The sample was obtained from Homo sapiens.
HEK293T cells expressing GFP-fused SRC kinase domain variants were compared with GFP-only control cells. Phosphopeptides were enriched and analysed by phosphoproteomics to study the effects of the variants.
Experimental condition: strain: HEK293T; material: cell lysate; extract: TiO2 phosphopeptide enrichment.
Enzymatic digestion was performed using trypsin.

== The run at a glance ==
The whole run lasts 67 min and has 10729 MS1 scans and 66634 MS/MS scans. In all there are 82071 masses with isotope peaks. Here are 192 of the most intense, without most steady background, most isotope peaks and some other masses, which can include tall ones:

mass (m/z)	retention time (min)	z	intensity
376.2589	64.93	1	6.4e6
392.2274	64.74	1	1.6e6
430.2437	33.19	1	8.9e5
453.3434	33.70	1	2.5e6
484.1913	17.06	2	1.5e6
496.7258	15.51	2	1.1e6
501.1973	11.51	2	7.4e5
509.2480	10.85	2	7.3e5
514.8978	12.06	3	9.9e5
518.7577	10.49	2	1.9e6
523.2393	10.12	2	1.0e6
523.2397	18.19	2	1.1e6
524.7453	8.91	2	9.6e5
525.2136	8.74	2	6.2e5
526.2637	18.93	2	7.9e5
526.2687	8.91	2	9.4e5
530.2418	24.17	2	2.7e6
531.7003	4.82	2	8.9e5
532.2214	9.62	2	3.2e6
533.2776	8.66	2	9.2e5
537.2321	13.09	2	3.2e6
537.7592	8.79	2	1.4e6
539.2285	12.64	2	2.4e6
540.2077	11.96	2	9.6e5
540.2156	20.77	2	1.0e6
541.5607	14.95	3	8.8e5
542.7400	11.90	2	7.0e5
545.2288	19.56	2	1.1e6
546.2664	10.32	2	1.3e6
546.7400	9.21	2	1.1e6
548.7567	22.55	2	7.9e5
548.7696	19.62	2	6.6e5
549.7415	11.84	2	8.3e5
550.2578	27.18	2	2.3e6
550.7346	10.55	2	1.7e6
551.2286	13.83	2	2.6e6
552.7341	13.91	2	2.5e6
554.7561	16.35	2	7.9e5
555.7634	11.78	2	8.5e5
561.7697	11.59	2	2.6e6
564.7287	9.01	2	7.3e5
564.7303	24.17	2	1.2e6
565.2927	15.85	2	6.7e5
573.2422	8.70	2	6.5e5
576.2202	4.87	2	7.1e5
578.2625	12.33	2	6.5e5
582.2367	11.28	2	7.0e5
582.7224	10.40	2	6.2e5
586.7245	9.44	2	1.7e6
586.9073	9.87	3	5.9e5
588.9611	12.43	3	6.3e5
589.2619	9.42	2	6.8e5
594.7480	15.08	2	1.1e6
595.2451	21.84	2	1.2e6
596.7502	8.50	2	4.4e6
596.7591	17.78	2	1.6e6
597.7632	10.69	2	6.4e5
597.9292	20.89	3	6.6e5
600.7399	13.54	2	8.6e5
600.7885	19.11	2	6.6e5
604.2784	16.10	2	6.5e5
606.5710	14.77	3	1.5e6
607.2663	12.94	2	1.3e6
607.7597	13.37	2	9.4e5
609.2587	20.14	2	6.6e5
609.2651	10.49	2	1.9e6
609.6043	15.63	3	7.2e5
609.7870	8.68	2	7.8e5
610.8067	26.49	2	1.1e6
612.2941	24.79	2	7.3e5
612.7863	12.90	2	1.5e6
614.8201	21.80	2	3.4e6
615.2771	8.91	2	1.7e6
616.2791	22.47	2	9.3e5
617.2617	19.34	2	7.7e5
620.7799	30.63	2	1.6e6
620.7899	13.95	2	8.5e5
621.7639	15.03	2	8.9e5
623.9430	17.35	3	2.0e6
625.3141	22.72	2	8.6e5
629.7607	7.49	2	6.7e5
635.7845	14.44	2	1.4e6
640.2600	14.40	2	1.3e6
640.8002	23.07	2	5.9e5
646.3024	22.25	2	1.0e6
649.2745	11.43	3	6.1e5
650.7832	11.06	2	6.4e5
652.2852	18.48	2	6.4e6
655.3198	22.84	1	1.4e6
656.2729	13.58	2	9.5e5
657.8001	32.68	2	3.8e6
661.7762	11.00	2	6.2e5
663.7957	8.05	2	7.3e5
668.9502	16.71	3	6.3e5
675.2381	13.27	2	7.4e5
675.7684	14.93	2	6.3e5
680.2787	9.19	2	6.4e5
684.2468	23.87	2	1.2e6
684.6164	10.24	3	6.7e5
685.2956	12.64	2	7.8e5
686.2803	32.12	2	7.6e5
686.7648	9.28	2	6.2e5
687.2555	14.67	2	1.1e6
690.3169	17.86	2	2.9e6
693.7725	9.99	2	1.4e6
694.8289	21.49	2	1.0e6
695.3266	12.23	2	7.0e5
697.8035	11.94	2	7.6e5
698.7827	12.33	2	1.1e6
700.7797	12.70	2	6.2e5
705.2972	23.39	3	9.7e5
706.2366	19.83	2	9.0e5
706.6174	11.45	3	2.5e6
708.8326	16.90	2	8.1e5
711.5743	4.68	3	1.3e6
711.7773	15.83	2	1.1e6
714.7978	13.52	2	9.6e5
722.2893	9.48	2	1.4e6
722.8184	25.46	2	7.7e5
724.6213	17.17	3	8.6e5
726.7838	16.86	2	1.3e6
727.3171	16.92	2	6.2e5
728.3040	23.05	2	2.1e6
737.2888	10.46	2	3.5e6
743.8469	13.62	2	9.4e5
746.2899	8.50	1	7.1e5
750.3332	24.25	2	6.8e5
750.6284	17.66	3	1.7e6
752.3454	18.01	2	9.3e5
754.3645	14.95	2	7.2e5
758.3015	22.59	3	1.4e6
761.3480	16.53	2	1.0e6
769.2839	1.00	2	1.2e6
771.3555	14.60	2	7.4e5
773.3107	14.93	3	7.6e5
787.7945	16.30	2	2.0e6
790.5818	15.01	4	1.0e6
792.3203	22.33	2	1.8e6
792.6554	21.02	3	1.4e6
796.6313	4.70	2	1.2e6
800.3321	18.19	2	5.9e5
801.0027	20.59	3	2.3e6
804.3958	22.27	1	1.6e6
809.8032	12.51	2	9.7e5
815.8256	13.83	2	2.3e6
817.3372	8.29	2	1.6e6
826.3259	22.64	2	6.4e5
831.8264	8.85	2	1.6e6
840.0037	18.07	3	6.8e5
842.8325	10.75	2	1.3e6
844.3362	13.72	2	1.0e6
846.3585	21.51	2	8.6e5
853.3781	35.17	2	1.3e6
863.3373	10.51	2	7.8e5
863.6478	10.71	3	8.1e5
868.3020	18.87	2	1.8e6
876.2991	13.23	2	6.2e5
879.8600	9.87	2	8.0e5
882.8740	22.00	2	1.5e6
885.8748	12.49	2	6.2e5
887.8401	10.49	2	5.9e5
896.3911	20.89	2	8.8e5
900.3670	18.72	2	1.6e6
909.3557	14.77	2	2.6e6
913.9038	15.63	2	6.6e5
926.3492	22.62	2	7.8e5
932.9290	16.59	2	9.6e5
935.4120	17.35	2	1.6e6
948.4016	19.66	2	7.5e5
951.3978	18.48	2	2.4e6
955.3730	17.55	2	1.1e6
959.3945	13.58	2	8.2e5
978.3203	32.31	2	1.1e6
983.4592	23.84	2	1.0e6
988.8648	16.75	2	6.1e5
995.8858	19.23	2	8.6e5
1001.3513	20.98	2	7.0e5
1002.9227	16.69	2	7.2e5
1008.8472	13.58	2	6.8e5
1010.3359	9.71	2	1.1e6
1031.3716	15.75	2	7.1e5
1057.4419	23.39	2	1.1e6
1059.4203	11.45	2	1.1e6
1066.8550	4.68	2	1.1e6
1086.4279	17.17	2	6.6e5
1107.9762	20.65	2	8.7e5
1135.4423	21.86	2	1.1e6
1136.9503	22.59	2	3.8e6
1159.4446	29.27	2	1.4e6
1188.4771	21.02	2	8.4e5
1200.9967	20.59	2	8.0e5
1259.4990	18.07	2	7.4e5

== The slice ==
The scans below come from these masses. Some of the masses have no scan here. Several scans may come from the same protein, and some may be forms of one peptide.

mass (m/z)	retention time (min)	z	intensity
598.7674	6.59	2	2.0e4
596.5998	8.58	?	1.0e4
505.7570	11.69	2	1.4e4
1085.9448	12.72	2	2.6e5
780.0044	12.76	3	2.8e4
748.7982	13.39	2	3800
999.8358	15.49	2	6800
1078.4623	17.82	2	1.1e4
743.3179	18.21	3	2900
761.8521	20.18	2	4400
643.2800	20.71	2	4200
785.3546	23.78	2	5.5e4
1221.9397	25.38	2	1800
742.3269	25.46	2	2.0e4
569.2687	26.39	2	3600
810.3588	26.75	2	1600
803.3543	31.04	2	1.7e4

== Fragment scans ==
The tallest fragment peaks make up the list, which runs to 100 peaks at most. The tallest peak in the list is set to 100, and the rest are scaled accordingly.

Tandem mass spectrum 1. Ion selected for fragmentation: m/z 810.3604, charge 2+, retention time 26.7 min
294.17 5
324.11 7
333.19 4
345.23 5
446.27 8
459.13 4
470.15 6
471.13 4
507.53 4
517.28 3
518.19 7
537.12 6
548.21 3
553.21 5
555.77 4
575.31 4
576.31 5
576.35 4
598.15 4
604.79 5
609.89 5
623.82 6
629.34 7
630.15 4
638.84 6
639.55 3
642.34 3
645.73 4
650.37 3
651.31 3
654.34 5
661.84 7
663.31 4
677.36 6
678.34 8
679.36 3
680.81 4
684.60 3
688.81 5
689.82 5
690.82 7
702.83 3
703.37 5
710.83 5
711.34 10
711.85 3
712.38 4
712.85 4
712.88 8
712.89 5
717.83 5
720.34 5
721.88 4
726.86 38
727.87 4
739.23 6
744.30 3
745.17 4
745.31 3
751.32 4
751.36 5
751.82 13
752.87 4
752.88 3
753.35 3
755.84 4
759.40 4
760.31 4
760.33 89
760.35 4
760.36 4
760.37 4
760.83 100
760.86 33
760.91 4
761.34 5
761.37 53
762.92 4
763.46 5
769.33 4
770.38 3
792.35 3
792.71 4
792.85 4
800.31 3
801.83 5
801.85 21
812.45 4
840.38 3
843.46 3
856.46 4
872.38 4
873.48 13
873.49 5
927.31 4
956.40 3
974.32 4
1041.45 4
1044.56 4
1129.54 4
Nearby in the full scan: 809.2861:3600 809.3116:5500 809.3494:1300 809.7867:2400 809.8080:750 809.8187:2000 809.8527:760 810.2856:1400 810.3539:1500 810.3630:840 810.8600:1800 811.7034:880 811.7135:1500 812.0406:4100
Assignment: S(ph)PGRS(ph)PDLAPHLGR
P(correct): 90%
Peaks accounted for: 629.34 (y12-H3PO4^2); 650.37 (y6); 678.34 (y12^2); 726.86 (y13^2); 761.37 (precursor-H3PO4^2); 763.46 (y7); 801.85 (precursor-NH3^2); 872.38 (b8-H3PO4); 1044.56 (y10-H3PO4)

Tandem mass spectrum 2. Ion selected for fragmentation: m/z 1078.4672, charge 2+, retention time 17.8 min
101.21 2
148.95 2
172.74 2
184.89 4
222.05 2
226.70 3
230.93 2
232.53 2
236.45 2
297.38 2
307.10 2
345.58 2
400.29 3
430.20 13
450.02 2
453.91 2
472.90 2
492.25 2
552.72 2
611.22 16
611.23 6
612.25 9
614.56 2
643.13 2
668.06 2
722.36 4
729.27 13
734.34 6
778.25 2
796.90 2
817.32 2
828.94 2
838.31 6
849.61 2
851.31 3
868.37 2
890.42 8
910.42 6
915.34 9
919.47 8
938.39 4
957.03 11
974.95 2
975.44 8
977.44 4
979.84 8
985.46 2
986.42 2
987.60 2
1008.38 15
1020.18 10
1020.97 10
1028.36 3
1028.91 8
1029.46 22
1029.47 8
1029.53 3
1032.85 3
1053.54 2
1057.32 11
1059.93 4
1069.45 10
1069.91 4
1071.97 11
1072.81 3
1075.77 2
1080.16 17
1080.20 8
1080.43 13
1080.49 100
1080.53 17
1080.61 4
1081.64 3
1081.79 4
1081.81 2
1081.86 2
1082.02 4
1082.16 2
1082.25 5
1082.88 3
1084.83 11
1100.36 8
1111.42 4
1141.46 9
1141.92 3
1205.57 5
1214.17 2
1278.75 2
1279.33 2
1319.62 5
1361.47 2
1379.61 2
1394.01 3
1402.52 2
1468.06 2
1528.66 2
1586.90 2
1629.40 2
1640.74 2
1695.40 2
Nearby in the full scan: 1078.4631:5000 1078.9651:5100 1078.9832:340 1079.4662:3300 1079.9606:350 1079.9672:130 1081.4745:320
Assignment: TGRDT(ph)PENGETAIGAENSEK
P(correct): 80%
Alternatives: T(ph)GRDTPENGETAIGAENSEK (prob. 10%)
Peaks accounted for (first sequence): 430.20 (b4); 611.22 (b5); 611.23 (b11-NH3^2); 734.34 (y7); 910.42 (b9-H3PO4); 1008.38 (b9); 1029.47 (precursor-H3PO4^2); 1069.45 (precursor-H2O^2); 1205.57 (y12); 1319.62 (y13); 1528.66 (y15-NH3)

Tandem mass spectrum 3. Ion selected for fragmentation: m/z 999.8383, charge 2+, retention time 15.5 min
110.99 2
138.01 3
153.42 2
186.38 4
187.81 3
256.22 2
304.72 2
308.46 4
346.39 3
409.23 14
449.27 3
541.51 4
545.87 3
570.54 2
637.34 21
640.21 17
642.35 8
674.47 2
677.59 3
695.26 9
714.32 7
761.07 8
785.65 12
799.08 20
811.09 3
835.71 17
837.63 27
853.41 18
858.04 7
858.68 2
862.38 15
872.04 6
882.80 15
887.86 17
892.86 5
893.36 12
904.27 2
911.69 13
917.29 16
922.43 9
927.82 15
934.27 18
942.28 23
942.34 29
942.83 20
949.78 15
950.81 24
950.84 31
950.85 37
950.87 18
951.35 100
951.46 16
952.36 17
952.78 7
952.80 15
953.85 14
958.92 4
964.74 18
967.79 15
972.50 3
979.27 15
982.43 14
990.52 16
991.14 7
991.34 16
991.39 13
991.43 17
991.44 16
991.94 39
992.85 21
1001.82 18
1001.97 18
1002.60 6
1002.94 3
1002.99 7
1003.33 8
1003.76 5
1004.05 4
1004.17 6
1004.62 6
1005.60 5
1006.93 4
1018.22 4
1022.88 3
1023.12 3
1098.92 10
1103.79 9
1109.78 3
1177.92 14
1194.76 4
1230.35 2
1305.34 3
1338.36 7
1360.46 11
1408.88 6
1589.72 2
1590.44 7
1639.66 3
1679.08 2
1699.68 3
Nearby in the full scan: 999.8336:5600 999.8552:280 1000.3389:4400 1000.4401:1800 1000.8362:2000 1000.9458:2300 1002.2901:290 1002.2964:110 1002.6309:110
Assignment: unidentified

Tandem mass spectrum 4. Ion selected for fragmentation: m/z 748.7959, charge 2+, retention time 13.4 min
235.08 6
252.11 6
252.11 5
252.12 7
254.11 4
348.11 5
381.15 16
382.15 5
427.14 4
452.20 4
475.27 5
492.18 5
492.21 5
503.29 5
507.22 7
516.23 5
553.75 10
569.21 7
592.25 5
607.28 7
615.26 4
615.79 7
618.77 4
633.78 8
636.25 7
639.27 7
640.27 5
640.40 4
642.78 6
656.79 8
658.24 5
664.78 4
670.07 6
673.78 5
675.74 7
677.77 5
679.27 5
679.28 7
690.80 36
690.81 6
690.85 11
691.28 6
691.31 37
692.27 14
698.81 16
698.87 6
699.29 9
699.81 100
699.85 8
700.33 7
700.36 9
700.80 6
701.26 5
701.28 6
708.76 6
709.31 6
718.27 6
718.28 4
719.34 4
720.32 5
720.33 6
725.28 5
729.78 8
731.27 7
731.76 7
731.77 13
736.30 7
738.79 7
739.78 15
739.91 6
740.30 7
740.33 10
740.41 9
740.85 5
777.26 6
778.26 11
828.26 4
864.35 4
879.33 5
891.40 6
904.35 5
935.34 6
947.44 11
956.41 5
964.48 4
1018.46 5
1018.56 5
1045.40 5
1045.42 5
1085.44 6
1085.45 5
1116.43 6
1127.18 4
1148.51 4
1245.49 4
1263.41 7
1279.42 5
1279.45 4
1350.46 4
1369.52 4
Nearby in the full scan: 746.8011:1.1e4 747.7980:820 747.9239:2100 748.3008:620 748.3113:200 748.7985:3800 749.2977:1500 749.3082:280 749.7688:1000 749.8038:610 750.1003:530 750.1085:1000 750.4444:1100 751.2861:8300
Assignment: NHEAGTS(ph)GC(cam)GIDAK
P(correct): 65%
Alternatives: NHEAGT(ph)SGC(cam)GIDAK (prob. 30%)
Peaks accounted for (first sequence): 235.08 (b2-NH3); 252.11 (b2); 381.15 (b3); 492.18 (b5-NH3); 503.29 (y5); 592.25 (b6-H2O); 642.78 (y13-H3PO4^2); 675.74 (b13^2); 679.28 (b7-H3PO4); 699.81 (precursor-H3PO4^2); 720.33 (y7); 736.30 (b8-H3PO4); 739.78 (precursor-H2O^2); 777.26 (b7); 947.44 (y10-H3PO4); 1018.46 (y11-H3PO4); 1045.40 (y10); 1116.43 (y11); 1245.49 (y12); 1279.45 (b12); 1350.46 (b13)

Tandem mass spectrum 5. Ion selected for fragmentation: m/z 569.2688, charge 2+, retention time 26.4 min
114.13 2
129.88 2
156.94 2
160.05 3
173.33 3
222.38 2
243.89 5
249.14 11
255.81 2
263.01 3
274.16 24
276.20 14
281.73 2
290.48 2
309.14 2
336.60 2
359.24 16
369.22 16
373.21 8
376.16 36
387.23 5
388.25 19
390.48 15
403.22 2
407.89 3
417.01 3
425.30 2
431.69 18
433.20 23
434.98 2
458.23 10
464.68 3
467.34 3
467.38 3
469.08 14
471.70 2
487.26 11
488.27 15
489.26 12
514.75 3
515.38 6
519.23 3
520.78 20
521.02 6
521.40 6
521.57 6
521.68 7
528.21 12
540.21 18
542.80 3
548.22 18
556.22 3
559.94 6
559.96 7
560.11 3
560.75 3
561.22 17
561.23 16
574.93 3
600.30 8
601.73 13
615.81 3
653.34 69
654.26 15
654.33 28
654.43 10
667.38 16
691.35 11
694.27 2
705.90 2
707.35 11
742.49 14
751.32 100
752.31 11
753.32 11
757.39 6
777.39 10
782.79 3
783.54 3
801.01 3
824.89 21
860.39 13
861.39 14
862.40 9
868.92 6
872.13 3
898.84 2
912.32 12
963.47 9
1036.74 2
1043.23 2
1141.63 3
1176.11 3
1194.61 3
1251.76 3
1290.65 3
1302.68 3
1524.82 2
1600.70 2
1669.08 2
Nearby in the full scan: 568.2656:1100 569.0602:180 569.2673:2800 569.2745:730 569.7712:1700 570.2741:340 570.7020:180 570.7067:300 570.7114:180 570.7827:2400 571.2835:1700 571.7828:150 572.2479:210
Assignment: SSVLPS(ph)PSAGR
P(correct): 90%
Peaks accounted for: 376.16 (y7^2); 387.23 (b4); 487.26 (y5); 560.75 (precursor-NH3^2); 653.34 (y7-H3PO4); 654.26 (y6); 751.32 (y7); 963.47 (y9)

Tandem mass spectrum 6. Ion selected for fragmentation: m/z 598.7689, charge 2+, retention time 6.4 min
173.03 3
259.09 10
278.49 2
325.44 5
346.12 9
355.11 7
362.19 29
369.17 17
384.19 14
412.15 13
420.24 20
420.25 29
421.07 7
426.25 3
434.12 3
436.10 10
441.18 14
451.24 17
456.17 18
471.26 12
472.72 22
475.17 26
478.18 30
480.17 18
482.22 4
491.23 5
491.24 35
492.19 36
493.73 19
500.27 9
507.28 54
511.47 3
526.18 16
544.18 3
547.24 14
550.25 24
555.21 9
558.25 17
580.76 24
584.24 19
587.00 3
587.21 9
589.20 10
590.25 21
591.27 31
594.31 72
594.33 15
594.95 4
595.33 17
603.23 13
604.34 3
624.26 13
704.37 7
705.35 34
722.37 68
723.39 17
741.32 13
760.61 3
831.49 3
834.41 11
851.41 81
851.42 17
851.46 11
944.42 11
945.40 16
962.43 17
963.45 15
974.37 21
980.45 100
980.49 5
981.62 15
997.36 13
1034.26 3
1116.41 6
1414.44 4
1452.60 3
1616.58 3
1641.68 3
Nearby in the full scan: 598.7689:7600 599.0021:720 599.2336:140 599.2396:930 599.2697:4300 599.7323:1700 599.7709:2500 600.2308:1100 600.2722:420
Assignment: SEEEQSSSSVK
P(correct): 99%
Peaks accounted for: 346.12 (b3); 420.24 (y4); 475.17 (b4); 507.28 (y5); 590.25 (precursor-NH3^2); 594.31 (y6); 603.23 (b5); 705.35 (y7-NH3); 722.37 (y7); 851.41 (y8); 962.43 (y9-H2O); 980.45 (y9)

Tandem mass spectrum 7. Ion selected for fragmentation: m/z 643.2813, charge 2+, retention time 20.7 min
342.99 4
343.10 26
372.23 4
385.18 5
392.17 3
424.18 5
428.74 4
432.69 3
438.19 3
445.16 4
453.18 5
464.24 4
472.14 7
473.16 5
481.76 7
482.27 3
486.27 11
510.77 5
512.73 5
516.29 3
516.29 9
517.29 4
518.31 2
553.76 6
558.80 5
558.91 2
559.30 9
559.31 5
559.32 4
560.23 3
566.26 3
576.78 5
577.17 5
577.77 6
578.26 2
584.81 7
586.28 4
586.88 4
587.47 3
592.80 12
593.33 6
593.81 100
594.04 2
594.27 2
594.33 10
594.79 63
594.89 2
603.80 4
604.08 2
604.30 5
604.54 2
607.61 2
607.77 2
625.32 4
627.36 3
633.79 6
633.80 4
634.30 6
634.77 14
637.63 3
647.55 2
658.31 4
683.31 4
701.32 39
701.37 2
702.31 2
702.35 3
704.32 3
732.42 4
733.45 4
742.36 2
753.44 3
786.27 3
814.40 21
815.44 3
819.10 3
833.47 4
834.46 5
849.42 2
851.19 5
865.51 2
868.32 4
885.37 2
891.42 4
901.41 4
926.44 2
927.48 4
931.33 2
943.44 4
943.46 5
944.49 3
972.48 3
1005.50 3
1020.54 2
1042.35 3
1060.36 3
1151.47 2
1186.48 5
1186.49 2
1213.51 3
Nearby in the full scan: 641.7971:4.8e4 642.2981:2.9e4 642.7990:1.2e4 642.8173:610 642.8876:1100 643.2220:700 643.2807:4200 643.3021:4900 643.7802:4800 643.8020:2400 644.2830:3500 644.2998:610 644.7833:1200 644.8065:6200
Assignment: VY(ph)ELGNEPER
P(correct): 90%
Peaks accounted for: 343.10 (b2); 472.14 (b3); 634.77 (precursor-NH3^2); 683.31 (y6-H2O); 701.32 (y6); 814.40 (y7); 868.32 (b7-NH3); 943.44 (y8); 1186.48 (y9)

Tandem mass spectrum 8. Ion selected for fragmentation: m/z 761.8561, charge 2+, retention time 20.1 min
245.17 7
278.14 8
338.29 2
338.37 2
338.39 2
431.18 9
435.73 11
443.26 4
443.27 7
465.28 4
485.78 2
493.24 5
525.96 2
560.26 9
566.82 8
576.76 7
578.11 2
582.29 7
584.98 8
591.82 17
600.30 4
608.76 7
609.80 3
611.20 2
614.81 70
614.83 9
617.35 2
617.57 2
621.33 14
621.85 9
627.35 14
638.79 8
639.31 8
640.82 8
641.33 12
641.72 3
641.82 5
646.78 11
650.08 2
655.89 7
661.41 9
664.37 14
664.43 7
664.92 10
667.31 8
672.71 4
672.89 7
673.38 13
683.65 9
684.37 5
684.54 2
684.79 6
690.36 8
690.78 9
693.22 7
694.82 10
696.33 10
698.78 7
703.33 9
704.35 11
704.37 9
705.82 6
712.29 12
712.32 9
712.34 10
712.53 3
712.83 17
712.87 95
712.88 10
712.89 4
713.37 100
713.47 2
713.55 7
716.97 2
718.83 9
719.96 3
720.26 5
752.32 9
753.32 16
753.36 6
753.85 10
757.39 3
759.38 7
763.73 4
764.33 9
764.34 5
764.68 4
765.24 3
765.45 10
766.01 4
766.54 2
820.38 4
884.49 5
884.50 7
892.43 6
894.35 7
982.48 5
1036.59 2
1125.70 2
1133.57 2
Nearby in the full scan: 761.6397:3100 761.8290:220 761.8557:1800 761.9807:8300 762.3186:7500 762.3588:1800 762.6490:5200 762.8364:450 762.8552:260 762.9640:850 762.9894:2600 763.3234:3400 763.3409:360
Assignment: IT(ph)PPAAKPGS(ph)PQAK
P(correct): 85%
Alternatives: none of these (prob. 15%)
Peaks accounted for: 443.26 (y4); 465.28 (PPAAK internal); 614.81 (y12^2); 661.41 (b7-H3PO4); 712.87 (precursor-H3PO4^2); 713.37 (precursor-H3PO4^2 13C); 759.38 (b7); 764.33 (y7); 892.43 (y8); 982.48 (b10-H3PO4)

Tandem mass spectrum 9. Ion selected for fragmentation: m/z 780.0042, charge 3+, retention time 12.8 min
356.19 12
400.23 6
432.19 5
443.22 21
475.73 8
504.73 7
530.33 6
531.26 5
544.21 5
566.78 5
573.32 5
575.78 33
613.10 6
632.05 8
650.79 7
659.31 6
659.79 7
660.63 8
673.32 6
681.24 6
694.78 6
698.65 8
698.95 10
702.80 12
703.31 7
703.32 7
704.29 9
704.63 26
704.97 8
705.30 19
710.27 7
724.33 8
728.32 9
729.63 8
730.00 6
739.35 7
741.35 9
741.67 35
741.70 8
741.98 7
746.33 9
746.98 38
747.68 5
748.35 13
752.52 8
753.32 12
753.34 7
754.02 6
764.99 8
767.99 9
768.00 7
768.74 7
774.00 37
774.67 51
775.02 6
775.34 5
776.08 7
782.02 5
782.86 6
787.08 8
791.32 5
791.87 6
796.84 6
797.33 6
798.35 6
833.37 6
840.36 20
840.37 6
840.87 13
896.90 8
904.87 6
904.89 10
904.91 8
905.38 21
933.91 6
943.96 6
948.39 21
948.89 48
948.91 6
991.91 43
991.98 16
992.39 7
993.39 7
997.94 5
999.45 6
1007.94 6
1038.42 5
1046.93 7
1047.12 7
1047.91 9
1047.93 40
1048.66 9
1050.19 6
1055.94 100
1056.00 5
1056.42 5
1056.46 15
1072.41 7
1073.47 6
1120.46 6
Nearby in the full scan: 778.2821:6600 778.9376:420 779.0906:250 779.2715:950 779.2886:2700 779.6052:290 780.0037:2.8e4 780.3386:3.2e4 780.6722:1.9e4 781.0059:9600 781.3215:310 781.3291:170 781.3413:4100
Assignment: VQQSSESSTSS(ph)PSQHEATPGAR
P(correct): 45%
Alternatives: VQQSSESSTSSPSQHEAT(ph)PGAR (prob. 30%); VQQSSESSTS(ph)SPSQHEATPGAR (prob. 20%); VQQSSESSTSSPS(ph)QHEATPGAR (prob. 5%)
Peaks accounted for (first sequence): 356.19 (b3); 400.23 (y4); 443.22 (b4); 566.78 (y11-H2O^2); 575.78 (y11^2); 659.31 (b6); 702.80 (y13^2); 704.29 (y20^3); 728.32 (b7-H2O); 746.33 (b7); 746.98 (y21^3); 753.32 (y14^2); 774.00 (precursor-H2O^3); 796.84 (y15^2); 797.33 (y15^2 13C); 833.37 (b8); 840.36 (y16^2); 904.87 (y17^2); 948.39 (y18^2); 991.91 (y19^2); 997.94 (b20-H3PO4^2); 1038.42 (b20-NH3^2); 1046.93 (b20^2); 1055.94 (y20^2)

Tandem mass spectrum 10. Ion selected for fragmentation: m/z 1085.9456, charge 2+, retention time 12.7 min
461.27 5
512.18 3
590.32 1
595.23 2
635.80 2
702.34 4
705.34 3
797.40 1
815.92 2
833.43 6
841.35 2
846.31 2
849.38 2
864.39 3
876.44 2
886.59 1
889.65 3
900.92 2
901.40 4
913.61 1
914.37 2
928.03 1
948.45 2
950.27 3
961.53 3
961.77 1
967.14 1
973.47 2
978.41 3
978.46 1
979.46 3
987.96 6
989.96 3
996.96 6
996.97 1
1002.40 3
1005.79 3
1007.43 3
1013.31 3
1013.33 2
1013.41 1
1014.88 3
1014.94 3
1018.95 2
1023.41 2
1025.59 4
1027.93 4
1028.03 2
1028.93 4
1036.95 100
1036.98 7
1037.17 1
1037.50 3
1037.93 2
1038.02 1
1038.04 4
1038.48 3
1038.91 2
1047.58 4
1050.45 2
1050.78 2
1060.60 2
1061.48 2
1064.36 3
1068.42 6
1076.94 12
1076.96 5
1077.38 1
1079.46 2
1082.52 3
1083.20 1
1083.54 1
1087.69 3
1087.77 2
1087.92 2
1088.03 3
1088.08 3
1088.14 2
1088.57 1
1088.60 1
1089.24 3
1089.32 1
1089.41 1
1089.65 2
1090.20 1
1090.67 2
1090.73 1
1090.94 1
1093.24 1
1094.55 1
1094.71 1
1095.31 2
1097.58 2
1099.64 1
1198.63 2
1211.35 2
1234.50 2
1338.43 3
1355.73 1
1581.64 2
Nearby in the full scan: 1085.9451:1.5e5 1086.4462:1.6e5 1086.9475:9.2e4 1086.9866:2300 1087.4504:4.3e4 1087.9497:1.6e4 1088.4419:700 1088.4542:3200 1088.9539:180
Assignment: S(ph)EEEQSSSS(ph)VKKDETNVK
P(correct): 30%
Alternatives: SEEEQSSS(ph)S(ph)VKKDETNVK (prob. 15%); SEEEQS(ph)SSS(ph)VKKDETNVK (prob. 15%); SEEEQSS(ph)SS(ph)VKKDETNVK (prob. 15%); none of these (prob. 25%)
Peaks accounted for (first sequence): 461.27 (y4); 590.32 (y5); 705.34 (y6); 833.43 (y7); 846.31 (b8-H3PO4); 864.39 (y15-H2O^2); 914.37 (b16-H3PO4^2); 961.53 (y8); 1013.31 (b9-H3PO4); 1036.95 (precursor-H3PO4^2); 1060.60 (y9); 1076.94 (precursor-H2O^2)

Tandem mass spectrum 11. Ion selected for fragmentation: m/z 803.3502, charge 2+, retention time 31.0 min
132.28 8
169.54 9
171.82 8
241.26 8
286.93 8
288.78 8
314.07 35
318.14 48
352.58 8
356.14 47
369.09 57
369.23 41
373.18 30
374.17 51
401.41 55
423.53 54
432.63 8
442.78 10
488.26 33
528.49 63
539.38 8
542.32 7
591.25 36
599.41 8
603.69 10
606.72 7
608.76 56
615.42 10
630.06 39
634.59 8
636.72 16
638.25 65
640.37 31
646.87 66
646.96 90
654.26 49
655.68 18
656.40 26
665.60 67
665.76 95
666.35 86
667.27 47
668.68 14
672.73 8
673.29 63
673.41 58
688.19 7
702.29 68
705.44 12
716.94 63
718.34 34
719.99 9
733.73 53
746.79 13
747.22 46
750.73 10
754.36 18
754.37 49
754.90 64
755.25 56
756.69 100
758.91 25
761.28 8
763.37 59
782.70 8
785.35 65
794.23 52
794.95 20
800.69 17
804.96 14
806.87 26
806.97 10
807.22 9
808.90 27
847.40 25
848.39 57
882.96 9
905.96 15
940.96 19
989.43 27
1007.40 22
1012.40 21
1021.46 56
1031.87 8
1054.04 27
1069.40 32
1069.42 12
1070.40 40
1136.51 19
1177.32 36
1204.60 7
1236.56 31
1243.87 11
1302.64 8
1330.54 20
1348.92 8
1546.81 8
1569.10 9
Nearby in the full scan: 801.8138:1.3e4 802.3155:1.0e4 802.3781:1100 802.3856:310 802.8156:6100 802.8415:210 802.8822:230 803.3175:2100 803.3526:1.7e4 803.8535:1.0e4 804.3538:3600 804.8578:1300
Assignment: DKEPFTFSS(ph)PASGR
P(correct): 50%
Alternatives: DKEPFTFS(ph)SPASGR (prob. 25%); DKEPFTFSSPAS(ph)GR (prob. 10%)
Peaks accounted for (first sequence): 356.14 (b3-NH3); 373.18 (b3); 608.76 (y11-NH3^2); 654.26 (y6); 718.34 (b6); 754.36 (precursor-H3PO4^2); 847.40 (b7-H2O); 848.39 (b7-NH3); 989.43 (y9); 1021.46 (b9-H3PO4)

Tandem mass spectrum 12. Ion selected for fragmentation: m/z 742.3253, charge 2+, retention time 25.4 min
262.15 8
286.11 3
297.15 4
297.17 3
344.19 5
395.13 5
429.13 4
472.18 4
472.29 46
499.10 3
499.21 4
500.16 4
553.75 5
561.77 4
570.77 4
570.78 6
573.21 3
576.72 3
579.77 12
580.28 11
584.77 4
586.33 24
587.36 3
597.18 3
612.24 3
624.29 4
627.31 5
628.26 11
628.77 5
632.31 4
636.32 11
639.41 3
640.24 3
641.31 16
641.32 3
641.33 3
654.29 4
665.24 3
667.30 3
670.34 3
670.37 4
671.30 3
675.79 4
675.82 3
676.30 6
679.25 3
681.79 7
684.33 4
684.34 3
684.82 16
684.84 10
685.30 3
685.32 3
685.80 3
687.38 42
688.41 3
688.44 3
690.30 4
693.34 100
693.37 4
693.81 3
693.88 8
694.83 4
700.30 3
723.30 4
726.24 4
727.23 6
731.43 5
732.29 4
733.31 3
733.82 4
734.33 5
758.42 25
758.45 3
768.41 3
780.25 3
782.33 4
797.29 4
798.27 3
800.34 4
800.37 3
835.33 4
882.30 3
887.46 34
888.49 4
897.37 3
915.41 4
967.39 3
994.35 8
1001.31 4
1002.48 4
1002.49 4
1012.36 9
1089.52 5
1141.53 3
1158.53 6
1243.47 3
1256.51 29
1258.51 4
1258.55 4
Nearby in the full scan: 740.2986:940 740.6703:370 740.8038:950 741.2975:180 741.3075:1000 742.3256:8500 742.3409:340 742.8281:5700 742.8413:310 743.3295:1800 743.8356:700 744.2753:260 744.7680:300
Assignment: NLS(ph)SDEATNPISR
P(correct): 95%
Peaks accounted for: 262.15 (y2); 297.15 (b3-H3PO4); 344.19 (y6^2); 395.13 (b3); 472.29 (y4); 499.21 (b5-H3PO4); 579.77 (y11-H3PO4^2); 586.33 (y5); 597.18 (b5); 628.26 (b6-H3PO4); 628.77 (y11^2); 636.32 (y12-H3PO4^2); 676.30 (y12-H2O^2); 685.30 (y12^2); 685.80 (y12^2 13C); 687.38 (y6); 693.34 (precursor-H3PO4^2); 726.24 (b6); 733.31 (precursor-H2O^2); 733.82 (precursor-NH3^2); 734.33 (precursor-NH3^2 13C); 758.42 (y7); 780.25 (b7-NH3); 797.29 (b7); 800.34 (b8-H3PO4); 887.46 (y8); 994.35 (b9-H2O); 1002.49 (y9); 1012.36 (b9); 1089.52 (y10); 1158.53 (y11-H3PO4); 1256.51 (y11)

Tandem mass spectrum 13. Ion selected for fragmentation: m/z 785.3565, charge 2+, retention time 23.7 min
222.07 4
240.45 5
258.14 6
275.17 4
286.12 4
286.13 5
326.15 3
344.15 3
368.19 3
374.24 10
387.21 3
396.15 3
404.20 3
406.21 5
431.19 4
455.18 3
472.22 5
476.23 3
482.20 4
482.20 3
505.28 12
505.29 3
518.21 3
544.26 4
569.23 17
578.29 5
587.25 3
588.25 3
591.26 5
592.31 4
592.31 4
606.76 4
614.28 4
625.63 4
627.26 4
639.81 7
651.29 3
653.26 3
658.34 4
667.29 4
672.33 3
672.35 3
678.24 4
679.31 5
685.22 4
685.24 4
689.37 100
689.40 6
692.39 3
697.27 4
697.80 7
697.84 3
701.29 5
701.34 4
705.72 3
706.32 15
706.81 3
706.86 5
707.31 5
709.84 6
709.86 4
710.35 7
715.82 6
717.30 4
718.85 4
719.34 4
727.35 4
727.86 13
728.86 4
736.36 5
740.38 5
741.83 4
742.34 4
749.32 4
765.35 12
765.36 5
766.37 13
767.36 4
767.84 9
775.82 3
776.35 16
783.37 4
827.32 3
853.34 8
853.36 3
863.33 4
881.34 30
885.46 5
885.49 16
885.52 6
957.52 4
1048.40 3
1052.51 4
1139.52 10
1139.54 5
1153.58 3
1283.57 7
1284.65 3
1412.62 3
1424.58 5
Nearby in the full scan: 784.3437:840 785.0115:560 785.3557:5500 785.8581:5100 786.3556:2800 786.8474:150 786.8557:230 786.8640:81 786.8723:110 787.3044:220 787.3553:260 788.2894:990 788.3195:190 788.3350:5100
Assignment: SAQGSSS(ph)PVPSMVQK
P(correct): 80%
Alternatives: SAQGSS(ph)SPVPSMVQK (prob. 20%)
Peaks accounted for (first sequence): 258.14 (y2-NH3); 275.17 (y2); 326.15 (b4-H2O); 374.24 (y3); 431.19 (b5); 505.28 (y4); 518.21 (b6); 587.25 (b7-H3PO4); 592.31 (y5); 672.33 (y6-NH3); 685.22 (b7); 689.37 (y6); 697.80 (y13-NH3^2); 706.32 (y13^2); 736.36 (precursor-H3PO4^2); 741.83 (y14^2); 776.35 (precursor-H2O^2); 783.37 (b9-H3PO4); 853.34 (a9); 863.33 (b9-H2O); 881.34 (b9); 885.49 (y8); 1048.40 (b11-NH3); 1139.52 (y10); 1283.57 (y12)

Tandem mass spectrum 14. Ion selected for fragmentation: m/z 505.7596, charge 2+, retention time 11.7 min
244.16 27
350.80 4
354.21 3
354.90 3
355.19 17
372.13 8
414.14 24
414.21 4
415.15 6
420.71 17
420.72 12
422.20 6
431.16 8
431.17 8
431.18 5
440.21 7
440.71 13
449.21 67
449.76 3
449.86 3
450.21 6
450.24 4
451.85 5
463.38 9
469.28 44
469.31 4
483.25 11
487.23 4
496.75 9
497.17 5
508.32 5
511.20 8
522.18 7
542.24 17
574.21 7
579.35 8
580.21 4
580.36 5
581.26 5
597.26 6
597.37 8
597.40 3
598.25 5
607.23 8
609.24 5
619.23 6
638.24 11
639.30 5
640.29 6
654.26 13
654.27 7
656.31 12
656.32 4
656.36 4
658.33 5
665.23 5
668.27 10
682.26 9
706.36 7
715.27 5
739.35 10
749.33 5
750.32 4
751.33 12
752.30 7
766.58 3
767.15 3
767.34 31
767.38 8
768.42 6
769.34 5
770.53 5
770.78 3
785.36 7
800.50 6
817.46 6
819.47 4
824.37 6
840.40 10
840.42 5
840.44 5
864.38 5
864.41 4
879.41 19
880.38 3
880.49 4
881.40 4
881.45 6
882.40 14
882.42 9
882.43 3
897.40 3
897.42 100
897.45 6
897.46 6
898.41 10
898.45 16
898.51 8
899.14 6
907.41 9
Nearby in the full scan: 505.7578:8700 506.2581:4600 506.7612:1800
Assignment: IGY(ph)KPQPK
P(correct): 99%
Peaks accounted for: 244.16 (y2); 355.19 (y3-NH3); 414.14 (b3); 420.71 (y6^2); 440.71 (y7-NH3^2); 449.21 (y7^2); 469.28 (y4); 496.75 (precursor-H2O^2); 542.24 (b4); 597.37 (y5); 639.30 (b5); 739.35 (a6); 749.33 (b6-H2O); 750.32 (b6-NH3); 767.34 (b6); 840.40 (y6); 864.41 (b7); 880.38 (y7-NH3); 897.42 (y7)

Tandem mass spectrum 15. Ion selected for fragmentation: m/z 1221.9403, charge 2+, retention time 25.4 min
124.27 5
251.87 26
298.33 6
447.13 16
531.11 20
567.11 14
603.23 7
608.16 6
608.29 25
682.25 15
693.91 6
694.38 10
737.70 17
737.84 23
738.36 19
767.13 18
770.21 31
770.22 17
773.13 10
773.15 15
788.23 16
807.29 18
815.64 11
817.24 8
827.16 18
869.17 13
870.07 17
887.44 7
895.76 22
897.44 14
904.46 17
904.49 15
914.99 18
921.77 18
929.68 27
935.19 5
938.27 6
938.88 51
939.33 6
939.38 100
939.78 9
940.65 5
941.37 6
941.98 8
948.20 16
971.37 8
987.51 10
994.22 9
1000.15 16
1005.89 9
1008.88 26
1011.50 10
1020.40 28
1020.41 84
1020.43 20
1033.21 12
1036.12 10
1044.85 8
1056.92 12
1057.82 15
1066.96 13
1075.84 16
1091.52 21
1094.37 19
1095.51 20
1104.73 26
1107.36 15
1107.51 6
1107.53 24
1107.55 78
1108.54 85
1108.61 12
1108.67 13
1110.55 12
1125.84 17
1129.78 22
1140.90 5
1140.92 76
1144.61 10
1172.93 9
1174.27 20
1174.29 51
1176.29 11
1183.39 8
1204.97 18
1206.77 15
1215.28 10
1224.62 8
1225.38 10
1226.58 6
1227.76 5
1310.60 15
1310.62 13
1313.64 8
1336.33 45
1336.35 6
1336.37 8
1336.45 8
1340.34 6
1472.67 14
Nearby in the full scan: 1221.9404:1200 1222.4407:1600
Assignment: no reliable match

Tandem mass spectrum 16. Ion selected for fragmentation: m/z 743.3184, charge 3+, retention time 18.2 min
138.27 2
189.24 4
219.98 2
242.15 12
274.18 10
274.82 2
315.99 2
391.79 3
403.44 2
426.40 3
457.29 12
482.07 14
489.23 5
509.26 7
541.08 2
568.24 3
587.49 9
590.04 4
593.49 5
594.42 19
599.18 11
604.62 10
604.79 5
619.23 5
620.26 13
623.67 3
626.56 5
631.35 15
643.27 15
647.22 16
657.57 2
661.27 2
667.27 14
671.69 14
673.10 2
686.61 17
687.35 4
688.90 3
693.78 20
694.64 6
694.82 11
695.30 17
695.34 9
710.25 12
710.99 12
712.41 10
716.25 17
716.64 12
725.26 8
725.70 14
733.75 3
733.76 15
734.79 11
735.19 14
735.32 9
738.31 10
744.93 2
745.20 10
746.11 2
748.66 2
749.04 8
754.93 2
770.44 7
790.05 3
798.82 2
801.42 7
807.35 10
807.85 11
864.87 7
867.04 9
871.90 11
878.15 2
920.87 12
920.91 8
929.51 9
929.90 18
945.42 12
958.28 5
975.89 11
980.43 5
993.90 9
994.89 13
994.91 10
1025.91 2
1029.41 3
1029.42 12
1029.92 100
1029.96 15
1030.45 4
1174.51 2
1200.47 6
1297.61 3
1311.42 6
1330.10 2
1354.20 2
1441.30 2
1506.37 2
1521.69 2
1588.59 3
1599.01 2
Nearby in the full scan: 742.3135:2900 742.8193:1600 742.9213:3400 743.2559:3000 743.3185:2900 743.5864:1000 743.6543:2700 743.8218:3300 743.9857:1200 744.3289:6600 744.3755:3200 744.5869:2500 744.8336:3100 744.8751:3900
Assignment: AVAEEDNGSIGEET(ph)DSSPGRK
P(correct): 55%
Alternatives: AVAEEDNGS(ph)IGEETDSSPGRK (prob. 25%); AVAEEDNGSIGEETDSS(ph)PGRK (prob. 5%)
Peaks accounted for (first sequence): 242.15 (b3); 457.29 (y4); 631.35 (y6); 798.82 (y15-NH3^2); 807.35 (y15^2); 807.85 (y15^2 13C); 864.87 (y16^2); 920.87 (y17-NH3^2); 980.43 (y19-H3PO4^2); 993.90 (y18^2); 1029.42 (y19^2); 1029.96 (y20-H3PO4^2)

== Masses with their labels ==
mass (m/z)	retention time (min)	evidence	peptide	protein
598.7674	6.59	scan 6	SEEEQSSSSVK	HNRNPC
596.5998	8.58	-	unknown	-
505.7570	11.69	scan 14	IGY(ph)KPQPK	CDC26
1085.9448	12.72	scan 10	S(ph)EEEQSSSS(ph)VKKDETNVK (only a guess)	HNRNPC, if the peptide is right
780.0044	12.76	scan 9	VQQSSESSTSS(ph)PSQHEATPGAR (site uncertain)	ZC3H11A (or a close relative)
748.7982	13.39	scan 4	NHEAGTS(ph)GC(cam)GIDAK (site uncertain)	CEP170
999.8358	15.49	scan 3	unknown	-
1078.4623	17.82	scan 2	TGRDT(ph)PENGETAIGAENSEK (site uncertain)	FNBP4
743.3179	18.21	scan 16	AVAEEDNGSIGEET(ph)DSSPGRK (site uncertain)	STIM1
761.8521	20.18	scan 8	IT(ph)PPAAKPGS(ph)PQAK	NUP214
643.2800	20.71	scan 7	VY(ph)ELGNEPER	ARID1B
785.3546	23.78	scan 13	SAQGSSS(ph)PVPSMVQK (site uncertain)	NUP214
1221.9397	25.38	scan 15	unknown	-
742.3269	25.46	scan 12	NLS(ph)SDEATNPISR	NUFIP2
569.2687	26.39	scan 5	SSVLPS(ph)PSAGR	a variant or close relative of NUP214
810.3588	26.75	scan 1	S(ph)PGRS(ph)PDLAPHLGR	CCDC88C
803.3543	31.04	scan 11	DKEPFTFSS(ph)PASGR (site uncertain)	TAF2

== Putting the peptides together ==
- Scans 5, 8 and 13: 3 peptides of Nuclear pore complex protein Nup214 (NUP214, P35658) or of its close relatives.